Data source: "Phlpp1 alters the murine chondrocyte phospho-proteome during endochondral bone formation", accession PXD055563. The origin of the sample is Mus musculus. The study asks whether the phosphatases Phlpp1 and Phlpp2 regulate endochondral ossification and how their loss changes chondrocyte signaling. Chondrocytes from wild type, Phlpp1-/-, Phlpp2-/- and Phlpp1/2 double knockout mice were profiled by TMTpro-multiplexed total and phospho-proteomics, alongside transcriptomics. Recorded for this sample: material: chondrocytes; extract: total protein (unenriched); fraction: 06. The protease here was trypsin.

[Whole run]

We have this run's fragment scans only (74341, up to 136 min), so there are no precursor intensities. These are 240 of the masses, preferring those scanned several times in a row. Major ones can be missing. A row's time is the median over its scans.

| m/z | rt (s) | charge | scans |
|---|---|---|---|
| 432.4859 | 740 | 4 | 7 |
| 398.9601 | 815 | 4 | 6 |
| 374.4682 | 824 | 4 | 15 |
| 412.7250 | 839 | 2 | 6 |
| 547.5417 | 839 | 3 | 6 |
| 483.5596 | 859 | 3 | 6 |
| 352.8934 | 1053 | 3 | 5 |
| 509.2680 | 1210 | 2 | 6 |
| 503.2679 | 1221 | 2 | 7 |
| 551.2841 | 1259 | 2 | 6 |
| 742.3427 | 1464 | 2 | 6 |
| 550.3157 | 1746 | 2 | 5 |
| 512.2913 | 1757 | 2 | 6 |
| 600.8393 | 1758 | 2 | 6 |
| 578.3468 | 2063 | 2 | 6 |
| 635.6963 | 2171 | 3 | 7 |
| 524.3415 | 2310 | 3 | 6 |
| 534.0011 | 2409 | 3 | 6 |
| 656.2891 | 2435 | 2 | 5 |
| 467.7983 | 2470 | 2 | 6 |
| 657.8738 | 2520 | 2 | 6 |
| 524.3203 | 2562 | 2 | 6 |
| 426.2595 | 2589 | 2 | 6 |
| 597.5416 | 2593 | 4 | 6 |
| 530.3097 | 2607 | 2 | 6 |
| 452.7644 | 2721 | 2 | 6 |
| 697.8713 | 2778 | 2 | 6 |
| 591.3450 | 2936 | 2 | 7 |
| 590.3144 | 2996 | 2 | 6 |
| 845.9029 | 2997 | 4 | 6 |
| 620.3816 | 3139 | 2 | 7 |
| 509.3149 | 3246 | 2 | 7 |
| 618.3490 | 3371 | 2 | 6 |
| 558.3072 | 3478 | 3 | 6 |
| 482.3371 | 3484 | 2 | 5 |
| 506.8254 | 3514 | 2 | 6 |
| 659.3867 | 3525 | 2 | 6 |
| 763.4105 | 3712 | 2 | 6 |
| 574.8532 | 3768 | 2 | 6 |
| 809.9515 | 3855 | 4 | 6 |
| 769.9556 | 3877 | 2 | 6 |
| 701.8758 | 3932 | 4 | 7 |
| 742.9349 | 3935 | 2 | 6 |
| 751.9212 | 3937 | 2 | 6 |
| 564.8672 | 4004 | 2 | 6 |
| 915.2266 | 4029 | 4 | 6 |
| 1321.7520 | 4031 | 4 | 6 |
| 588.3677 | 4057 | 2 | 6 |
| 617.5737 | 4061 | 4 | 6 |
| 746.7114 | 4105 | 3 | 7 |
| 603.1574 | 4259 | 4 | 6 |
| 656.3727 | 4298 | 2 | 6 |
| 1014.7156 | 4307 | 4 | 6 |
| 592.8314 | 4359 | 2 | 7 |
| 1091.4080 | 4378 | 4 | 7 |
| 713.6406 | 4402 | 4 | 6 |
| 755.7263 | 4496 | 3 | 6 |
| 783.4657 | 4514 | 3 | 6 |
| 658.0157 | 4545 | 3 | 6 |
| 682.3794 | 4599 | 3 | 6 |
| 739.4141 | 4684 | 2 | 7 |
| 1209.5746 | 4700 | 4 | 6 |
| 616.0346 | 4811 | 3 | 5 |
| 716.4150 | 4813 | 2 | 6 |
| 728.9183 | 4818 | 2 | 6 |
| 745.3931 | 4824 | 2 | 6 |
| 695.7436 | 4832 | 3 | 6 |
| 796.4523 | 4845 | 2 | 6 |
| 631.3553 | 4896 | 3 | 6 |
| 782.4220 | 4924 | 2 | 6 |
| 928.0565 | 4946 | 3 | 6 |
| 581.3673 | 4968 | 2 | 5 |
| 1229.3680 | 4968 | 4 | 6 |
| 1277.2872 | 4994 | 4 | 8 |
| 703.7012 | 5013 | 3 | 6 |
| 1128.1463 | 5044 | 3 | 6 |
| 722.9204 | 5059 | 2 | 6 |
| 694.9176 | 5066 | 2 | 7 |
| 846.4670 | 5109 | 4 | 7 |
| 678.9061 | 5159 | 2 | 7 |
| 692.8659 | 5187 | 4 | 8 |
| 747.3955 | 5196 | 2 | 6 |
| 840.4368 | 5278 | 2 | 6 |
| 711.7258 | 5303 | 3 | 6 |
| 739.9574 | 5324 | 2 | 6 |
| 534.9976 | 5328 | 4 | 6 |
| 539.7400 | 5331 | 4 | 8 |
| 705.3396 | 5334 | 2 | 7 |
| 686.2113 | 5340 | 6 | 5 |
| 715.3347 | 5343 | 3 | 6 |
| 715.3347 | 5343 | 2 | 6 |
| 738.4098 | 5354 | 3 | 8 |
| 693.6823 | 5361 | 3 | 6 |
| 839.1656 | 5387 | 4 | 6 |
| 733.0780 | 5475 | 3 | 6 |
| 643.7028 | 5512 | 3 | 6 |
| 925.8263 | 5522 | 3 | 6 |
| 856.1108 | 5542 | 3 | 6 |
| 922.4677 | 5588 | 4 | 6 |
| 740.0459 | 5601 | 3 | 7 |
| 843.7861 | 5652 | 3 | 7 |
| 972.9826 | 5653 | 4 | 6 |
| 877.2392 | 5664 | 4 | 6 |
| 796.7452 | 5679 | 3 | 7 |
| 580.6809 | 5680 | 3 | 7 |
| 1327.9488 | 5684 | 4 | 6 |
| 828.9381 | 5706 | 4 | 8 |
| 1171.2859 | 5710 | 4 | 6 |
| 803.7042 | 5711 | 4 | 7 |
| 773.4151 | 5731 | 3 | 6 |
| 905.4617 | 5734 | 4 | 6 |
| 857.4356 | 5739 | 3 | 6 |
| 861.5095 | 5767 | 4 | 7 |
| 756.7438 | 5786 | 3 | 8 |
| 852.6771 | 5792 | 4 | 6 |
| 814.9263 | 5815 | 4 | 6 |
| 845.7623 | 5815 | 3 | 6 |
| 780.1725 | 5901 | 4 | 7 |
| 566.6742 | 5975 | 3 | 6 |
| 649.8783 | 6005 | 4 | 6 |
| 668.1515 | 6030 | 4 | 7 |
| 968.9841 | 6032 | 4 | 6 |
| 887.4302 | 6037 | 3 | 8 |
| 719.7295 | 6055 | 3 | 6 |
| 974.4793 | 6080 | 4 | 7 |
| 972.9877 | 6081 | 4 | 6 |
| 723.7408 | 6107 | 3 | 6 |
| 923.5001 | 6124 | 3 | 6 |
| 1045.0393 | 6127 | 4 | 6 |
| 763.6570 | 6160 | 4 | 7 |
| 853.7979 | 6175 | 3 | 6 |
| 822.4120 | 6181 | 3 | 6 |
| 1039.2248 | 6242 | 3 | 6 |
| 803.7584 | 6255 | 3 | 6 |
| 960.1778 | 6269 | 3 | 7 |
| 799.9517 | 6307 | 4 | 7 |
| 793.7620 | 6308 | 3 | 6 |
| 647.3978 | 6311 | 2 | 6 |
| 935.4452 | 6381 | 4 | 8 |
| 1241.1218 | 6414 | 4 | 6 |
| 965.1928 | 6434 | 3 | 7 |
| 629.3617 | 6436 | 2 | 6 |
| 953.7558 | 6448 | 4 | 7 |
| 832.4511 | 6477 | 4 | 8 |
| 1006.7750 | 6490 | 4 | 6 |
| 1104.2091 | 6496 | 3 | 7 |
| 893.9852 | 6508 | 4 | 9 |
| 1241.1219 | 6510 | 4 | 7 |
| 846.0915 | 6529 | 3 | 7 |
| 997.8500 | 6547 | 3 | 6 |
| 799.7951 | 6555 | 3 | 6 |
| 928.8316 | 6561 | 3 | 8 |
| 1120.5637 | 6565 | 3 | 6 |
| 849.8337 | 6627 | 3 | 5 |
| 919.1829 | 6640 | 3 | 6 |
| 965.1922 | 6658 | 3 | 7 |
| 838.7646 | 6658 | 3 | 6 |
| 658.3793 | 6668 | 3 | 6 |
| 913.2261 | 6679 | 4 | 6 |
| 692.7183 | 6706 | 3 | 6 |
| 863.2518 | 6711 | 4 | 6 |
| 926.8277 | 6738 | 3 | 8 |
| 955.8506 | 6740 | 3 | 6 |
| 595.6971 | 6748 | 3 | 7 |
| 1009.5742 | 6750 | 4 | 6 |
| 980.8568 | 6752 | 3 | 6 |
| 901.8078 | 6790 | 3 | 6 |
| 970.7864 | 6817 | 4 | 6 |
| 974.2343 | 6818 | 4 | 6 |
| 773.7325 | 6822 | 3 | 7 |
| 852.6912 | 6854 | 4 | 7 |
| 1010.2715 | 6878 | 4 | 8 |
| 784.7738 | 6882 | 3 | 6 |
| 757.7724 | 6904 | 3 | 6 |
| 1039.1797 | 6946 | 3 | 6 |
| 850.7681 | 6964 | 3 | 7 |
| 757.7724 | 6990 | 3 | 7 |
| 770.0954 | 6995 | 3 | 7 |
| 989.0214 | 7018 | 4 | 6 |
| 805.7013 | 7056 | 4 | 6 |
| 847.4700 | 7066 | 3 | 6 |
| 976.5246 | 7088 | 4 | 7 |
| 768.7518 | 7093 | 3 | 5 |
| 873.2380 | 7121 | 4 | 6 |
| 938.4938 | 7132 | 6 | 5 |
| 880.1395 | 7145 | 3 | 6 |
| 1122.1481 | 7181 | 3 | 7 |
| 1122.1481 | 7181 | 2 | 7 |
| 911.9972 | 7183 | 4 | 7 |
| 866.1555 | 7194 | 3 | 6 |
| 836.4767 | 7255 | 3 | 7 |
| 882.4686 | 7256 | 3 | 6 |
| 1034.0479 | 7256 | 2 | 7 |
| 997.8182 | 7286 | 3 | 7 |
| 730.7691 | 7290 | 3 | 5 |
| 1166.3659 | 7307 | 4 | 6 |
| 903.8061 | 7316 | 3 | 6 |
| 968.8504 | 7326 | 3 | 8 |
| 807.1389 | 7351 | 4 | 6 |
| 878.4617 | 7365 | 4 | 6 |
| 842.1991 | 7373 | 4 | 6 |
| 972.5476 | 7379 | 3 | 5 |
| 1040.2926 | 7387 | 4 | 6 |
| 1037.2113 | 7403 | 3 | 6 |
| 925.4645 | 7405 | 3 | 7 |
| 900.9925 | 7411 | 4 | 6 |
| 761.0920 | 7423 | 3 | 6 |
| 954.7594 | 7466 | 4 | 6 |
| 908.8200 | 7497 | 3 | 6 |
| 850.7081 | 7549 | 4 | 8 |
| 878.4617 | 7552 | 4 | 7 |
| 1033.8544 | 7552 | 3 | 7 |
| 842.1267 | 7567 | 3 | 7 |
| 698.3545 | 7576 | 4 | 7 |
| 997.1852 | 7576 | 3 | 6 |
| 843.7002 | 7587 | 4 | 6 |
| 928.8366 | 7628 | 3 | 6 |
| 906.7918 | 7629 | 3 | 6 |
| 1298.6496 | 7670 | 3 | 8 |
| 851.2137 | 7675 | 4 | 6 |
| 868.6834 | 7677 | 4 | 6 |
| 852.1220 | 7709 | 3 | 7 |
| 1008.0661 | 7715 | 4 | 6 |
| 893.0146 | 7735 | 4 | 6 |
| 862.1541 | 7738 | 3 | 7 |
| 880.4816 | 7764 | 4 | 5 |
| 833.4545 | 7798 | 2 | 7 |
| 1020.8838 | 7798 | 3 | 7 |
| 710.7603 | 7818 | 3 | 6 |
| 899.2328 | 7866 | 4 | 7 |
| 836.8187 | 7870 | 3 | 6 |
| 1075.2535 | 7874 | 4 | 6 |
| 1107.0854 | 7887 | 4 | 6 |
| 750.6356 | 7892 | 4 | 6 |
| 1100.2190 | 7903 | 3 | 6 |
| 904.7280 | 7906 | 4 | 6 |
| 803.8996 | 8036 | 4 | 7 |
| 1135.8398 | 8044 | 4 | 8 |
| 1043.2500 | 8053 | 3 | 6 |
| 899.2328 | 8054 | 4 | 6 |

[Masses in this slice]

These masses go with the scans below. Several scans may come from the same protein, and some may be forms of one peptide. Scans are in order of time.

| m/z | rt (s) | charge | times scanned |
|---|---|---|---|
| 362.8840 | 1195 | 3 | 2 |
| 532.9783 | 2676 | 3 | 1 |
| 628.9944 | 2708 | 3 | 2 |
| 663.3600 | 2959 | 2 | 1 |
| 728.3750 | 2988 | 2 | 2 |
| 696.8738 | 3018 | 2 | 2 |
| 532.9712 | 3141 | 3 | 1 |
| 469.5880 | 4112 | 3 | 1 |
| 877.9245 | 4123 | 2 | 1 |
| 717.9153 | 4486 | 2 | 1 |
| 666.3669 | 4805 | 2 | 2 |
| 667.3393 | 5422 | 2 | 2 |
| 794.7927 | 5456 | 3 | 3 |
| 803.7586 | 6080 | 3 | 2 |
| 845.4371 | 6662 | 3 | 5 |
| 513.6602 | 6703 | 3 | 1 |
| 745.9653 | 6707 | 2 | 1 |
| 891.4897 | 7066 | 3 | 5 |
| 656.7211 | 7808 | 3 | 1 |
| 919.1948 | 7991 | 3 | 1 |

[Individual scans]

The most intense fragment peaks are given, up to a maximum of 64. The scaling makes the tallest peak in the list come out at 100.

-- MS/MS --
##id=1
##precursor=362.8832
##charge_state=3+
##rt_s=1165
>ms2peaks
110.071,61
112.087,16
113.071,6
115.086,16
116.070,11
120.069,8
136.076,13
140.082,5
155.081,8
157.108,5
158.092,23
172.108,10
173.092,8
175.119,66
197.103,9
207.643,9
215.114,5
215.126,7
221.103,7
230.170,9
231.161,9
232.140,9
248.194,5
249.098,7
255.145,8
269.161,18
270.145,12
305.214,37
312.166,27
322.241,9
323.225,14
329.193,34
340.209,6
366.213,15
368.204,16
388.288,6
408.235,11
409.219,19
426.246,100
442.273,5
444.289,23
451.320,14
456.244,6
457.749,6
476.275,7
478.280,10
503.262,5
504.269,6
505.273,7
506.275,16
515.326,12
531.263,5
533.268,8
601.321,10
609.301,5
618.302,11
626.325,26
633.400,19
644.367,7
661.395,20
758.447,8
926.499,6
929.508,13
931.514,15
What it could be:
1. [+304.2071]-RAEPPGR | strong
Protein: Telomerase RNA component interacting RNase (Trir, Q9D735)
Interpreted peaks: imm R-NH3 112.09 | int PG 155.08 | y1-H2O 157.11 | y1-NH3 158.09 | y1 175.12 | y2-NH3 215.11 | b1^2+ 231.16 | y2 232.14 | intact tag 305.21 | y3-NH3 312.17 | y3 329.19 | y4-H2O 408.24 | y4-NH3 409.22 | y4 426.25 | b2-NH3 515.33 | y6-NH3 609.30 | y6 626.33 | a3 633.40 | b3-NH3 644.37 | b3 661.40 | b4 758.45

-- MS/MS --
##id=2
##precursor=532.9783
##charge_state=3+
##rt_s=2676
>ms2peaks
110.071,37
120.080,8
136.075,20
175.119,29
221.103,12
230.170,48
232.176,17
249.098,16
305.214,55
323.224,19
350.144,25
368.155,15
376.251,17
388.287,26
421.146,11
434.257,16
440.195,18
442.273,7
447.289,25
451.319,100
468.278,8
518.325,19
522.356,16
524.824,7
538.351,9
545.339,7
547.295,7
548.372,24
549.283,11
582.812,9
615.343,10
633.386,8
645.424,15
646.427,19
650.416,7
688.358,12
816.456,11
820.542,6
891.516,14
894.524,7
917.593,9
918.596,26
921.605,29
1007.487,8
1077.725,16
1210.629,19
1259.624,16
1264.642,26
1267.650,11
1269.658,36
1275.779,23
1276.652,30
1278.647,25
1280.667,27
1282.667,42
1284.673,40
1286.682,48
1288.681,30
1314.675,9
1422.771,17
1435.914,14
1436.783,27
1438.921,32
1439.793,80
What it could be:
1. [+304.2071]-EDRLEQAK[+304.2071] | strong
Protein: Stimulator of interferon genes protein (Sting1, Q3TBT3)
Interpreted peaks: intact tag 305.21 | b1 434.26 | y1 451.32 | y2 522.36 | y6^2+ 524.82 | b2 549.28 | y3-NH3 633.39 | y3 650.42 | b3-NH3 688.36

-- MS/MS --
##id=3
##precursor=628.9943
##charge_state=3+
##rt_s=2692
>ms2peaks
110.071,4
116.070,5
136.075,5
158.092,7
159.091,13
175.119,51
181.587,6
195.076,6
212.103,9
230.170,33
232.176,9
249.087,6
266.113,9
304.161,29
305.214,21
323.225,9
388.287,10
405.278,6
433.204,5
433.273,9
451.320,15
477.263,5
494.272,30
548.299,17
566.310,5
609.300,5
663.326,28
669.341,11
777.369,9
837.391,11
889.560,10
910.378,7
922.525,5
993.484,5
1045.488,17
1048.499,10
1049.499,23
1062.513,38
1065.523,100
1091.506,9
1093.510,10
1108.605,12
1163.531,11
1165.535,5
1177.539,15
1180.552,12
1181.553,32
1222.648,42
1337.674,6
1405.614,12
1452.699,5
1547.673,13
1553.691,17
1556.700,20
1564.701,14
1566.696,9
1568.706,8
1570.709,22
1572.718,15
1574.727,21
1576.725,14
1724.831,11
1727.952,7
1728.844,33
What it could be:
1. [+304.2071]-QDN[+0.9840]NWGK[+304.2071]EER | very strong
Protein: Galectin-3 (Lgals3, P16110)
Interpreted peaks: y1-NH3 158.09 | imm W 159.09 | y1 175.12 | y2 304.16 | intact tag 305.21 | a1 405.28 | y3 433.20 | b1 433.27 | b2 548.30 | b3 663.33 | y8^2+ 669.34 | b4 777.37 | y5 922.53 | y6 1108.61 | y7 1222.65 | y8 1337.67 | y9 1452.70

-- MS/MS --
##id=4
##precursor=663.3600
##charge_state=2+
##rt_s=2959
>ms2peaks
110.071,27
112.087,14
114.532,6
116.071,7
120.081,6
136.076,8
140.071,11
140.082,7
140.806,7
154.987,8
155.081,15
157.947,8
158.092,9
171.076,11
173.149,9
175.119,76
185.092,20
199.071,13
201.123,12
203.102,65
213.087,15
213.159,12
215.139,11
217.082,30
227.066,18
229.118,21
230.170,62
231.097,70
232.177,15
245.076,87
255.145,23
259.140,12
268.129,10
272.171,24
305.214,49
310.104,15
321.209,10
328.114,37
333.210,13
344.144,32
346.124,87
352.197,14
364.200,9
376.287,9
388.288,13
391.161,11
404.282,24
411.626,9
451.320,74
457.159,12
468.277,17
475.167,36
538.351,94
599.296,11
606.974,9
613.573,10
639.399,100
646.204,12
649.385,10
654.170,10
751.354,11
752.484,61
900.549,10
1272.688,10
What it could be:
1. TEDEVLTSK[+304.2071] | very strong
Protein: Telomerase RNA component interacting RNase (Trir, Q9D735)
Interpreted peaks: int EV-CO 201.12 | a2 203.10 | b2-H2O 213.09 | int VL 213.16 | int LT 215.14 | int ED-CO 217.08 | int ED-H2O 227.07 | int EV 229.12 | b2 231.10 | int ED 245.08 | intact tag 305.21 | b3-H2O 328.11 | int DEV 344.14 | b3 346.12 | y1 451.32 | b4-H2O 457.16 | b4 475.17 | y2 538.35 | y3 639.40 | y4 752.48

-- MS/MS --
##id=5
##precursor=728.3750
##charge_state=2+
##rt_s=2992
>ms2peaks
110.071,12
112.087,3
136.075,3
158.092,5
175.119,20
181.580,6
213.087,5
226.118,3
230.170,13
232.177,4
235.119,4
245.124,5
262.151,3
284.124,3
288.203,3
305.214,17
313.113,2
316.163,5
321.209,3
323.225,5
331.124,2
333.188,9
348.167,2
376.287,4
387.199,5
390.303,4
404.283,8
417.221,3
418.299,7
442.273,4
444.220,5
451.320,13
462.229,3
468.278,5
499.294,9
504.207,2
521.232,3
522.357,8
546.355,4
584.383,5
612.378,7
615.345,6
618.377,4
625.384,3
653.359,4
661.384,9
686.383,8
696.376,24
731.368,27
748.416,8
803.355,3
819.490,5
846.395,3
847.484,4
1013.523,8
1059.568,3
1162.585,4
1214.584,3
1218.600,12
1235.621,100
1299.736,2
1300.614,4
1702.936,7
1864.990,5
What it could be:
1. [+304.2071]-LQDSVM[+15.9949]EASR | very strong
Protein: Double-strand-break repair protein rad21 homolog (Rad21, Q61550)
Interpreted peaks: imm R-NH3 112.09 | y1-NH3 158.09 | y1 175.12 | y2-NH3 245.12 | y2 262.15 | intact tag 305.21 | y3-NH3 316.16 | y3 333.19 | a1 390.30 | b1 418.30 | y4-H2O 444.22 | y4 462.23 | b2 546.36 | b3 661.38 | parent-CH4SO^2+ 696.38 | y7-CH4SO 731.37 | b4 748.42 | a5 819.49 | y8-CH4SO 846.40 | b5 847.48 | b7-CH4SO 1059.57

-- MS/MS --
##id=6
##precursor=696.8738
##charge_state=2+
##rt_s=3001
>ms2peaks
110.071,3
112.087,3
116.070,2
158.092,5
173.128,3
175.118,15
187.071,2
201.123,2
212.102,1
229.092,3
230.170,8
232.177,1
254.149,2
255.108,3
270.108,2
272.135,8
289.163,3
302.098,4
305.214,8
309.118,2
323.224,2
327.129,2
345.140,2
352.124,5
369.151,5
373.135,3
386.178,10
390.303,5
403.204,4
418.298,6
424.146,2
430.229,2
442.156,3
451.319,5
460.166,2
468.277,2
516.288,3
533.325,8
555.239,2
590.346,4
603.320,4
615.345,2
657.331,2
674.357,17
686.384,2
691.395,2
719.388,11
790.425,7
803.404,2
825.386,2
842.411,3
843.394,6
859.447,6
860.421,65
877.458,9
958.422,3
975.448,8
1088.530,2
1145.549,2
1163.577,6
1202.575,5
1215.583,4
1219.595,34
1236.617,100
What it could be:
1. [+304.2071]-LDGEASINNR | very strong
Protein: Activator of 90 kDa heat shock protein ATPase homolog 1 (Ahsa1, Q8BK64)
Interpreted peaks: imm R-NH3 112.09 | y1-NH3 158.09 | int SI-CO 173.13 | y1 175.12 | int GE 187.07 | int SI 201.12 | int NN 229.09 | y2-NH3 272.14 | y2 289.16 | int DGE 302.10 | intact tag 305.21 | int GEAS 345.14 | int DGEA 373.14 | y3-NH3 386.18 | a1 390.30 | y3 403.20 | b1 418.30 | y4 516.29 | b2 533.33 | b3 590.35 | y5 603.32 | y6-NH3 657.33 | y6 674.36 | a4 691.40 | b4 719.39 | b5 790.43 | y7 803.40 | y8-H2O 842.41 | y8-NH3 843.39 | b6-H2O 859.45 | y8 860.42 | b6 877.46 | y9-NH3 958.42 | y9 975.45

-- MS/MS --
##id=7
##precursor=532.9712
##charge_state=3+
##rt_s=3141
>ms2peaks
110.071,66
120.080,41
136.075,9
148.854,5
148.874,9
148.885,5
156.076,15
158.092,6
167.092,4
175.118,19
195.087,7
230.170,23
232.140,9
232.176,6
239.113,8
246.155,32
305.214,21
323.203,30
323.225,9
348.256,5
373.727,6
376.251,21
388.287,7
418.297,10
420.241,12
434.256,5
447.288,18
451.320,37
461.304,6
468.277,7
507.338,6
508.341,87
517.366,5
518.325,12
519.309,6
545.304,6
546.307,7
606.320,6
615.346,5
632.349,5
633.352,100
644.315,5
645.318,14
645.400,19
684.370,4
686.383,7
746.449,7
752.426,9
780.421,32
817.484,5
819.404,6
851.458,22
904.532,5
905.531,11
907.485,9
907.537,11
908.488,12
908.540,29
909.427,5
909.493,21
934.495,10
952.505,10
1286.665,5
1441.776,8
What it could be:
1. [+304.2071]-AAADFATHGK[+304.2071] | very strong
Protein: [F-actin]-monooxygenase MICAL1 (Mical1, Q8VDP3)
Interpreted peaks: imm H 110.07 | imm F 120.08 | int HG-CO 167.09 | int HG 195.09 | int TH 239.11 | intact tag 305.21 | y3^2+ 323.20 | a1 348.26 | y4^2+ 373.73 | b1 376.25 | b2 447.29 | y1 451.32 | y2 508.34 | b3 518.33 | b4-H2O 615.35 | b4 633.35 | y3 645.40 | y4 746.45 | a5 752.43 | b5 780.42 | y5 817.48 | b6 851.46 | b7-H2O 934.50 | b7 952.51

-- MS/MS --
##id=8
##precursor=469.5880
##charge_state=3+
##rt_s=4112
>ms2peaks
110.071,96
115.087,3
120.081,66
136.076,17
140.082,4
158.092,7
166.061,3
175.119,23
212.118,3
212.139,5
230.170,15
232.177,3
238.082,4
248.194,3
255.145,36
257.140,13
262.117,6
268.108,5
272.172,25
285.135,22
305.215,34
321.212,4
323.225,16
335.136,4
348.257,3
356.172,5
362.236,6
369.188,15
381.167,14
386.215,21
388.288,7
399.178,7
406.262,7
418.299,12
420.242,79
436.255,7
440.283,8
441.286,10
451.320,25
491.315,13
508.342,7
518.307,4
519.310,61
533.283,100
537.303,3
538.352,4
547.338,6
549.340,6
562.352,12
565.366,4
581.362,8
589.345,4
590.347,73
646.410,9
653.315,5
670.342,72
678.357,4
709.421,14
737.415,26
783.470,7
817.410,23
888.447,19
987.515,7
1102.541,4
What it could be:
1. [+304.2071]-DVAFHFNPR | very strong
Protein: Galectin-3 (Lgals3, P16110) (or a close relative)
Interpreted peaks: imm H 110.07 | imm F 120.08 | y1-NH3 158.09 | y1 175.12 | y2-NH3 255.15 | int FH-CO 257.14 | int FN 262.12 | y2 272.17 | int FH 285.14 | intact tag 305.22 | int AFH 356.17 | y3-NH3 369.19 | y3 386.22 | int HFN 399.18 | b1 420.24 | a2 491.32 | b2 519.31 | y4 533.28 | a3 562.35 | b3 590.35 | y5-NH3 653.32 | y5 670.34 | a4 709.42 | b4 737.42 | y6 817.41 | y7 888.45 | y8 987.52

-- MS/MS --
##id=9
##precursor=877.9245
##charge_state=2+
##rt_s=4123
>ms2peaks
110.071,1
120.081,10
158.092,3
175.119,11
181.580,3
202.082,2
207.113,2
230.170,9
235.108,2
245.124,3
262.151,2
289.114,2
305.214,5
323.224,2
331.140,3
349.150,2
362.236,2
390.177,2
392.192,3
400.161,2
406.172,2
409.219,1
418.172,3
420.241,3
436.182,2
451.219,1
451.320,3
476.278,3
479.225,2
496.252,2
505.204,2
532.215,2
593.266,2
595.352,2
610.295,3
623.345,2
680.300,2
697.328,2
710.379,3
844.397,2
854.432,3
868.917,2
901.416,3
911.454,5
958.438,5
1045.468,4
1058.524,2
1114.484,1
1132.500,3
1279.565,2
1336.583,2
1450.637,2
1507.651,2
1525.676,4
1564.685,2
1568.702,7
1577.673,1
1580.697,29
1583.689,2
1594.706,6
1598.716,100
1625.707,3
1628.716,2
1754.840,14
What it could be:
1. [+304.2071]-GGGFSSGGFSGGSFSR | very strong
Protein: Keratin, type I cytoskeletal 10 (KRT10, P13645, Homo sapiens) (or a close relative), a common contaminant
Interpreted peaks: imm F 120.08 | y1-NH3 158.09 | y1 175.12 | int SGG 202.08 | y2-NH3 245.12 | y2 262.15 | int SSGG 289.11 | intact tag 305.21 | int GGFS 349.15 | b1 362.24 | y3-NH3 392.19 | y3 409.22 | b3 476.28 | y4-NH3 479.23 | y4 496.25 | y6-NH3 593.27 | a4 595.35 | y6 610.30 | b4 623.35 | y7-NH3 680.30 | y7 697.33 | b5 710.38 | y8 844.40 | b7 854.43 | parent-H2O^2+ 868.92 | y9 901.42 | b8 911.45 | y10 958.44 | y11 1045.47 | b9 1058.52 | y12-H2O 1114.48 | y12 1132.50 | y13 1279.57 | y14 1336.58 | parent 1754.84

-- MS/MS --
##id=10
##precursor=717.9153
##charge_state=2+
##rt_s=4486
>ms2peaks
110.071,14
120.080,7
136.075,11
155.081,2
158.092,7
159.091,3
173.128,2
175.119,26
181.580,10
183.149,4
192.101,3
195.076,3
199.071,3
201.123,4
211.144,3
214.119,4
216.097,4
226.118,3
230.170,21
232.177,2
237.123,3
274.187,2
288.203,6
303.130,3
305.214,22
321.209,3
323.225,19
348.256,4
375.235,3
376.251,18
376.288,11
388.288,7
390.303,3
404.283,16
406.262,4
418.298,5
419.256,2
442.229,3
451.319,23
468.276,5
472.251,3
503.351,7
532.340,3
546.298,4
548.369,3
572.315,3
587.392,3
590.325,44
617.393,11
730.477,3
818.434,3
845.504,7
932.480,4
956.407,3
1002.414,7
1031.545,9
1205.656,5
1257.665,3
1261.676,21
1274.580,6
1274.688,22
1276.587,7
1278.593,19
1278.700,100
What it could be:
1. [+304.2071]-VVNIDTNSLR | very strong
Protein: Nuclear receptor coactivator 3 (Ncoa3, O09000)
Interpreted peaks: y1-NH3 158.09 | y1 175.12 | y2 288.20 | int TNS 303.13 | intact tag 305.21 | y3 375.24 | a1 376.29 | b1 404.28 | int VNID 442.23 | y4-NH3 472.25 | b2 503.35 | y5-H2O 572.32 | y5 590.33 | b3 617.39 | b4 730.48 | y7 818.43 | b5 845.50 | y8 932.48 | y9 1031.55

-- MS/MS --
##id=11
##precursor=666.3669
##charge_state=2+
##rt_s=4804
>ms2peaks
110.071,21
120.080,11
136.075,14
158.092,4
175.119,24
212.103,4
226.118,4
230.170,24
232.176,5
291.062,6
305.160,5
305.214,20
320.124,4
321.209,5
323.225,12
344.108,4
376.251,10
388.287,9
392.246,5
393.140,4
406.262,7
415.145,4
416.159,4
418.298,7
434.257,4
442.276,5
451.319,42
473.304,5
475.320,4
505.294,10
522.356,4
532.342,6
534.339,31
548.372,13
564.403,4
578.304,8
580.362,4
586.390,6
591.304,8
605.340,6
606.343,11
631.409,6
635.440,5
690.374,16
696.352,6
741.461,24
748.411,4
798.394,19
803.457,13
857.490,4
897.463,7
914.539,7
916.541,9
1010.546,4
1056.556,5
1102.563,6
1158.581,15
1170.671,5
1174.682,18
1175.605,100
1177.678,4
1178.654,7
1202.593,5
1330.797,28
What it could be:
1. [+304.2071]-TYNDVLFR | very strong
Protein: Claudin domain-containing protein 1 (Cldnd1, Q9CQX5)
Interpreted peaks: imm F 120.08 | imm Y 136.08 | y1-NH3 158.09 | y1 175.12 | y2-NH3 305.16 | intact tag 305.21 | b1 406.26 | y4 534.34 | b4 798.39 | b5 897.46 | b6 1010.55

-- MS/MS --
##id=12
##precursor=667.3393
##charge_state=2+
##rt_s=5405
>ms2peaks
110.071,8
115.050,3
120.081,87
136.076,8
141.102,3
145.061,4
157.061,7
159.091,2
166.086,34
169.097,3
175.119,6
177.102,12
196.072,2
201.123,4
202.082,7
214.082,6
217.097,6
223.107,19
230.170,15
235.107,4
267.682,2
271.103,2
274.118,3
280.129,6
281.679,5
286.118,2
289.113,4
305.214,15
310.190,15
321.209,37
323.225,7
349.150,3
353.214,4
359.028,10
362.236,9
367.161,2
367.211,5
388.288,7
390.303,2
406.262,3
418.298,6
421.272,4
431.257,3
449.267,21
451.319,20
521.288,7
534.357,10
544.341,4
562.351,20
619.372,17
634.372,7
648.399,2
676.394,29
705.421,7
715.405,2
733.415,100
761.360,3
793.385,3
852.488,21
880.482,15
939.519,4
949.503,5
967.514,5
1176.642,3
What it could be:
1. [+304.2071]-GSLGGGFSSGGF | very strong
Protein: Keratin, type I cytoskeletal 10 (KRT10, P13645, Homo sapiens) (or a close relative), a common contaminant
Interpreted peaks: int GG 115.05 | imm F 120.08 | int SG 145.06 | y1 166.09 | int SL 201.12 | int SGG 202.08 | int FS-H2O 217.10 | y2 223.11 | int FS 235.11 | y3 280.13 | int SSGG 289.11 | intact tag 305.21 | y4-H2O 349.15 | b1 362.24 | y4 367.16 | a2 421.27 | b2-H2O 431.26 | b2 449.27 | a3 534.36 | b3-H2O 544.34 | b3 562.35 | b4 619.37 | a5 648.40 | b5 676.39 | a6 705.42 | b6-H2O 715.41 | b6 733.42 | a7 852.49 | b7 880.48 | a8 939.52 | b8-H2O 949.50 | b8 967.51

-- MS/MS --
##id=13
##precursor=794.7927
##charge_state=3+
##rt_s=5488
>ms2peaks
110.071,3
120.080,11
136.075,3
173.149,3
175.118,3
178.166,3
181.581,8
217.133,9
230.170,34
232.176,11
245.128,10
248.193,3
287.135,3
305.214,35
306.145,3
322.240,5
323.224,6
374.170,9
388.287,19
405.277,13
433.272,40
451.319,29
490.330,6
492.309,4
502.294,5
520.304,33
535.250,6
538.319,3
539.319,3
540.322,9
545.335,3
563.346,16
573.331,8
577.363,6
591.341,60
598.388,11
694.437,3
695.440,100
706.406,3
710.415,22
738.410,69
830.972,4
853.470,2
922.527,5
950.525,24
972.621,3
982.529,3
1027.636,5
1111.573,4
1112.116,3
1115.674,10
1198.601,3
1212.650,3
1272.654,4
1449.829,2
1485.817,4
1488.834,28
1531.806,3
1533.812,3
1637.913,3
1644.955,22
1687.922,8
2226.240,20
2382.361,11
What it could be:
1. [+304.2071]-QSAFPFESGK[+304.2071]PFK[+304.2071] | very strong
Protein: Galectin-3 (Lgals3, P16110)
Interpreted peaks: imm F 120.08 | int FP-CO 217.13 | int FP 245.13 | intact tag 305.21 | int SAF 306.15 | int PFE 374.17 | a1 405.28 | b1 433.27 | y1 451.32 | int GK[+304.2071] 490.33 | a2 492.31 | b2-H2O 502.29 | b2 520.30 | a3 563.35 | b3-H2O 573.33 | int SGK[+304.2071] 577.36 | b3 591.34 | y2 598.39 | y3 695.44 | int ESGK[+304.2071] 706.41 | a4 710.42 | b4 738.41 | int PFESGK[+304.2071] 950.53 | b6 982.53 | b7 1111.57 | b8 1198.60 | y9 1644.96 | b10 1687.92 | parent 2382.36

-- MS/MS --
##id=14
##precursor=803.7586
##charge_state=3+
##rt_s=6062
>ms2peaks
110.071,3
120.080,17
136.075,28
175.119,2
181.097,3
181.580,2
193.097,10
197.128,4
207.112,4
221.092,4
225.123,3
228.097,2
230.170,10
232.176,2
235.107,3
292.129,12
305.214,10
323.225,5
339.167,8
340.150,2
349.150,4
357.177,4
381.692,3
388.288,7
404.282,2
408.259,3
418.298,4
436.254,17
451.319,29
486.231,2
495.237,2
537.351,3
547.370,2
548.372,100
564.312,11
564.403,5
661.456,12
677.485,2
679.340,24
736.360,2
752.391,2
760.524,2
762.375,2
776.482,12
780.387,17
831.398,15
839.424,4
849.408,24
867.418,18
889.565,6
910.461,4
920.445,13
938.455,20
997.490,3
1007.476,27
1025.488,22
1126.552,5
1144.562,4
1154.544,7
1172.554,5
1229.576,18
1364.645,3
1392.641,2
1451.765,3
What it could be:
1. [+304.2071]-MQDTSASFGYQLDLPK[+304.2071] | very strong
Protein: Mitochondrial import receptor subunit TOM40 homolog (Tomm40, Q9QYA2)
Interpreted peaks: imm F 120.08 | imm Y 136.08 | int GY-CO 193.10 | int SF-CO 207.11 | int GY 221.09 | int SF 235.11 | int YQ 292.13 | intact tag 305.21 | int GYQ 349.15 | int QLD 357.18 | a1 408.26 | b1 436.25 | y1 451.32 | y2 548.37 | b2 564.31 | y3 661.46 | b3 679.34 | a4 752.39 | b4-H2O 762.38 | y4 776.48 | b4 780.39 | a5 839.42 | b5-H2O 849.41 | b5 867.42 | y5 889.57 | a6 910.46 | b6-H2O 920.45 | b6 938.46 | a7 997.49 | b7-H2O 1007.48 | b7 1025.49 | a8 1144.56 | b8-H2O 1154.54 | b8 1172.55 | b9 1229.58 | a10 1364.65 | b10 1392.64

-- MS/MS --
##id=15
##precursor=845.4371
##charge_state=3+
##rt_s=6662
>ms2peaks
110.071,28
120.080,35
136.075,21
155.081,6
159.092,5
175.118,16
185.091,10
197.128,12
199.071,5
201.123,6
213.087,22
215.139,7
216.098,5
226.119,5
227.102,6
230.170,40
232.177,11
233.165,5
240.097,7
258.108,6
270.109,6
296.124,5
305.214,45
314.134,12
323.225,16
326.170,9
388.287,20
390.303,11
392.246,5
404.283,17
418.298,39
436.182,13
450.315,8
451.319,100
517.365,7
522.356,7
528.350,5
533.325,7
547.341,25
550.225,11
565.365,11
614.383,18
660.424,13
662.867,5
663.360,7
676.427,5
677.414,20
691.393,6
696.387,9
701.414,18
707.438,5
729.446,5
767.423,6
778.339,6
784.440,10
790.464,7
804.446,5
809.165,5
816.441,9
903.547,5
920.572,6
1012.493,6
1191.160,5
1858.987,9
What it could be: unknown

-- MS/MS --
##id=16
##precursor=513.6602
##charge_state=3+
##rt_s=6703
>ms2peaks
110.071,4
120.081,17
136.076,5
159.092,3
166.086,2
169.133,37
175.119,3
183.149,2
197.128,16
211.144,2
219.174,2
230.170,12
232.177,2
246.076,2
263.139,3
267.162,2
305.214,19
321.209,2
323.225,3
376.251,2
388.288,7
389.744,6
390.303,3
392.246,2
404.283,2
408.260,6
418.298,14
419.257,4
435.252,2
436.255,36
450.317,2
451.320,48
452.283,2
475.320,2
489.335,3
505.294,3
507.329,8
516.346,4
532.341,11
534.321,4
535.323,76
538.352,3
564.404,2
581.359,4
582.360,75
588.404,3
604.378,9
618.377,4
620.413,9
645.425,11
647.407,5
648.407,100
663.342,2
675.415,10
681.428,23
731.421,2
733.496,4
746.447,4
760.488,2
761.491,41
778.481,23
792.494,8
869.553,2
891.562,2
What it could be:
1. [+304.2071]-MVLLPVMK[+304.2071] | very strong
Protein: Spermatid perinuclear RNA-binding protein (Strbp, Q91WM1)
Interpreted peaks: int PV-CO 169.13 | int LP-CO 183.15 | int PV 197.13 | int LP 211.14 | intact tag 305.21 | y4^2+ 389.74 | a1 408.26 | b1 436.26 | y1 451.32 | a2 507.33 | b2 535.32 | y2 582.36 | a3 620.41 | b3 648.41 | y3 681.43 | a4 733.50 | b4 761.49 | y4 778.48 | y5 891.56

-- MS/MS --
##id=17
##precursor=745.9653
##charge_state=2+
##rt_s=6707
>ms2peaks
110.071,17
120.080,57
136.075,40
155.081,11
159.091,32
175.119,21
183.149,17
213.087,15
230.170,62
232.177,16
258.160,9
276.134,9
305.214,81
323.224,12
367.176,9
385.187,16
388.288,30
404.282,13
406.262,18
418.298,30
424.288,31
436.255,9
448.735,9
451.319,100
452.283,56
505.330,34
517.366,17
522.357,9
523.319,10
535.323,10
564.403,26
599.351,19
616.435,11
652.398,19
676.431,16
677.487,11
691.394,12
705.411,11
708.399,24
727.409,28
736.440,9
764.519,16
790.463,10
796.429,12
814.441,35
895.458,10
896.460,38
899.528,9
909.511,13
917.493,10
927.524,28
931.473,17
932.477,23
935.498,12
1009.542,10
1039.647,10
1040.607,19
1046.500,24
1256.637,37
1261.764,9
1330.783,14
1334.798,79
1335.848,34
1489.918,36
What it could be:
1. [+304.2071]-FFQSLLK[+304.2071] | very strong
Protein: [F-actin]-monooxygenase MICAL1 (Mical1, Q8VDP3)
Interpreted peaks: imm F 120.08 | intact tag 305.21 | a1 424.29 | y1 451.32 | b1 452.28 | y2 564.40 | b2 599.35 | y3 677.49 | b3 727.41 | y4 764.52 | b4-H2O 796.43 | b4 814.44 | a5 899.53 | b5-H2O 909.51 | b5 927.52 | y6 1039.65 | b6 1040.61

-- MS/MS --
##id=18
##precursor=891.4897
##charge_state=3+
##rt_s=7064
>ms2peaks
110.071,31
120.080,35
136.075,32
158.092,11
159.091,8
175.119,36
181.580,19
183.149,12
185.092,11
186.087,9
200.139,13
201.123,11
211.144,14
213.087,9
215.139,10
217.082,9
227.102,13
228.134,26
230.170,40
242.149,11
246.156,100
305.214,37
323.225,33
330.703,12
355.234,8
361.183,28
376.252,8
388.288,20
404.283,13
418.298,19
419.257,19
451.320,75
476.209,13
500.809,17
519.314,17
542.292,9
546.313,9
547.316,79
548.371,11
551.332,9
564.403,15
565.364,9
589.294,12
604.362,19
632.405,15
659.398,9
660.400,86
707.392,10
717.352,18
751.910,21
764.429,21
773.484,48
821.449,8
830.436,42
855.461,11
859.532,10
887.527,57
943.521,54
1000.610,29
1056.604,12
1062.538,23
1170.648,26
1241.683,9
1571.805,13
What it could be:
1. [+304.2071]-NQILNLTTDNANILLQIDN[+0.9840]AR | very strong
Protein: Keratin, type I cytoskeletal 10 (KRT10, P13645, Homo sapiens) (or a close relative), a common contaminant
Interpreted peaks: y1-NH3 158.09 | y1 175.12 | int NA 186.09 | int LN-CO 200.14 | int LT 215.14 | int TD 217.08 | int LN 228.13 | int QI 242.15 | y2 246.16 | intact tag 305.21 | int QIL 355.23 | y3 361.18 | b1 419.26 | y4 476.21 | b2 547.32 | y5 589.29 | a3 632.41 | b3 660.40 | y6 717.35 | b4 773.48 | y7 830.44 | a5 859.53 | b5 887.53 | y8 943.52 | b6 1000.61 | y9 1056.60 | y10 1170.65 | y11 1241.68 | y14 1571.81

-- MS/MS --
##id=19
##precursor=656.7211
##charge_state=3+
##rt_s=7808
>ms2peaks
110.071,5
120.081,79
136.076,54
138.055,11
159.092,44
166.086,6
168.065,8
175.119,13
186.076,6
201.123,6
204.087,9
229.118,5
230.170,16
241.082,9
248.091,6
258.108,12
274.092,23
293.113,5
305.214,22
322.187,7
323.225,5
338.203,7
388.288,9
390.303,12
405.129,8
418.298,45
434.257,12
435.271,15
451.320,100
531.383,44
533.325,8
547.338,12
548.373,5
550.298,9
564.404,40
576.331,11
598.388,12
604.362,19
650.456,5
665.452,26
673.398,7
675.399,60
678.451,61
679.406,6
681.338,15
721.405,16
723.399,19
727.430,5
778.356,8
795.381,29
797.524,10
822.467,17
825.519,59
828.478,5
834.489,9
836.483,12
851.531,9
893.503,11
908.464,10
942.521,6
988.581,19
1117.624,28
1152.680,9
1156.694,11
What it could be:
1. [+304.2071]-LIFFYEWTIK[+304.2071] | very strong
Protein: Activator of 90 kDa heat shock protein ATPase homolog 1 (Ahsa1, Q8BK64)
Interpreted peaks: imm F 120.08 | imm Y 136.08 | imm W 159.09 | int YE 293.11 | intact tag 305.21 | a1 390.30 | b1 418.30 | y1 451.32 | b2 531.38 | y2 564.40 | a3 650.46 | y3 665.45 | b3 678.45 | a4 797.52 | b4 825.52 | y4 851.53 | b5 988.58 | b6 1117.62

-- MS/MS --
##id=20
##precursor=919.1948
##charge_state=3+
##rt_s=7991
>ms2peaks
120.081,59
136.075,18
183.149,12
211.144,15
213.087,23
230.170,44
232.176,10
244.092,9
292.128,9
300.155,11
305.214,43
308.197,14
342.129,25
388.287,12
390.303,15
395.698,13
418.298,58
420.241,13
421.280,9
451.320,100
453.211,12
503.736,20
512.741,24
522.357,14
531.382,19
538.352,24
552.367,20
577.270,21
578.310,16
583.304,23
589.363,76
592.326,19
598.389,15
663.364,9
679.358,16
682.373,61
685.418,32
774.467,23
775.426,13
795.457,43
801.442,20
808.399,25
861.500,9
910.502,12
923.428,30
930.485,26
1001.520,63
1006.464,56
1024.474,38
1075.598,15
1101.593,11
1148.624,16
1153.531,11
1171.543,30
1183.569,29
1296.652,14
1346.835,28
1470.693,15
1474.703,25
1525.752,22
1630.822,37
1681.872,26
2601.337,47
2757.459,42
What it could be:
1. [+304.2071]-DYVLNC[+57.0215]NILPPLLQLFSK[+304.2071] | very strong
Protein: Importin subunit alpha-5 (Kpna1, Q60960)
Interpreted peaks: imm F 120.08 | imm Y 136.08 | intact tag 305.21 | int LPP 308.20 | b1 420.24 | int ILPP 421.28 | y1 451.32 | y2 538.35 | b2 583.30 | b3 682.37 | y3 685.42 | b4 795.46 | b7 1183.57 | b8 1296.65 | y9 1346.84

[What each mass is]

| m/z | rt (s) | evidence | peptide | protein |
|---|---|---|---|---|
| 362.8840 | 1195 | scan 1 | [+304.2071]-RAEPPGR | Trir |
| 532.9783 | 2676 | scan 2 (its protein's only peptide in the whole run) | [+304.2071]-EDRLEQAK[+304.2071] | Sting1 (rests on one peptide) |
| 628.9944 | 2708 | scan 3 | [+304.2071]-QDN[+0.9840]NWGK[+304.2071]EER | Lgals3 |
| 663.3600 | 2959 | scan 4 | TEDEVLTSK[+304.2071] | Trir |
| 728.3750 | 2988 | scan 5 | [+304.2071]-LQDSVM[+15.9949]EASR | Rad21 |
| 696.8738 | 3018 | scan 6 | [+304.2071]-LDGEASINNR | Ahsa1 |
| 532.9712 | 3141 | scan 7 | [+304.2071]-AAADFATHGK[+304.2071] | Mical1 |
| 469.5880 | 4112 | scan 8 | [+304.2071]-DVAFHFNPR | Lgals3 (or a close relative) |
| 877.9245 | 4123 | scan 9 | [+304.2071]-GGGFSSGGFSGGSFSR | KRT10 of Homo sapiens (or a close relative), a contaminant |
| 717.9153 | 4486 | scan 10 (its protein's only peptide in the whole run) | [+304.2071]-VVNIDTNSLR | Ncoa3 (rests on one peptide) |
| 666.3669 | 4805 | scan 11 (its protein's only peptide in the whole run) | [+304.2071]-TYNDVLFR | Cldnd1 (rests on one peptide) |
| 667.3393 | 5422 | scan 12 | [+304.2071]-GSLGGGFSSGGF | KRT10 of Homo sapiens (or a close relative), a contaminant |
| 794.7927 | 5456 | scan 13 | [+304.2071]-QSAFPFESGK[+304.2071]PFK[+304.2071] | Lgals3 |
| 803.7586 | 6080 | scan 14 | [+304.2071]-MQDTSASFGYQLDLPK[+304.2071] | Tomm40 |
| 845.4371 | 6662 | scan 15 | not assigned | - |
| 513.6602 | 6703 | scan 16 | [+304.2071]-MVLLPVMK[+304.2071] | Strbp |
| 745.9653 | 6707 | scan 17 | [+304.2071]-FFQSLLK[+304.2071] | Mical1 |
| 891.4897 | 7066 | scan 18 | [+304.2071]-NQILNLTTDNANILLQIDN[+0.9840]AR | KRT10 of Homo sapiens (or a close relative), a contaminant |
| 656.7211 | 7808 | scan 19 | [+304.2071]-LIFFYEWTIK[+304.2071] | Ahsa1 |
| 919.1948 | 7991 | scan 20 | [+304.2071]-DYVLNC[+57.0215]NILPPLLQLFSK[+304.2071] | Kpna1 |

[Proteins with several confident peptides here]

- Scans 1 and 4: 2 peptides of Telomerase RNA component interacting RNase (Trir, Q9D735). These scans cover residues 7-13 and 135-143 of its 173 residues.
- Scans 3, 8 and 13: 3 peptides of Galectin-3 (Lgals3, P16110). These scans cover residues 168-176 and 191-213 of its 264 residues. 1 of the peptides could also come from a close relative.
- Scans 6 and 19: 2 peptides of Activator of 90 kDa heat shock protein ATPase homolog 1 (Ahsa1, Q8BK64). These scans cover residues 64-73 and 77-86 of its 338 residues.
- Scans 7 and 17: 2 peptides of [F-actin]-monooxygenase MICAL1 (Mical1, Q8VDP3). These scans cover residues 269-275 and 336-345 of its 1048 residues.
- Scans 9, 12 and 18: 3 peptides of Keratin, type I cytoskeletal 10 (KRT10, P13645, Homo sapiens), a common contaminant. These scans cover residues 41-59 and 208-228 of its 584 residues.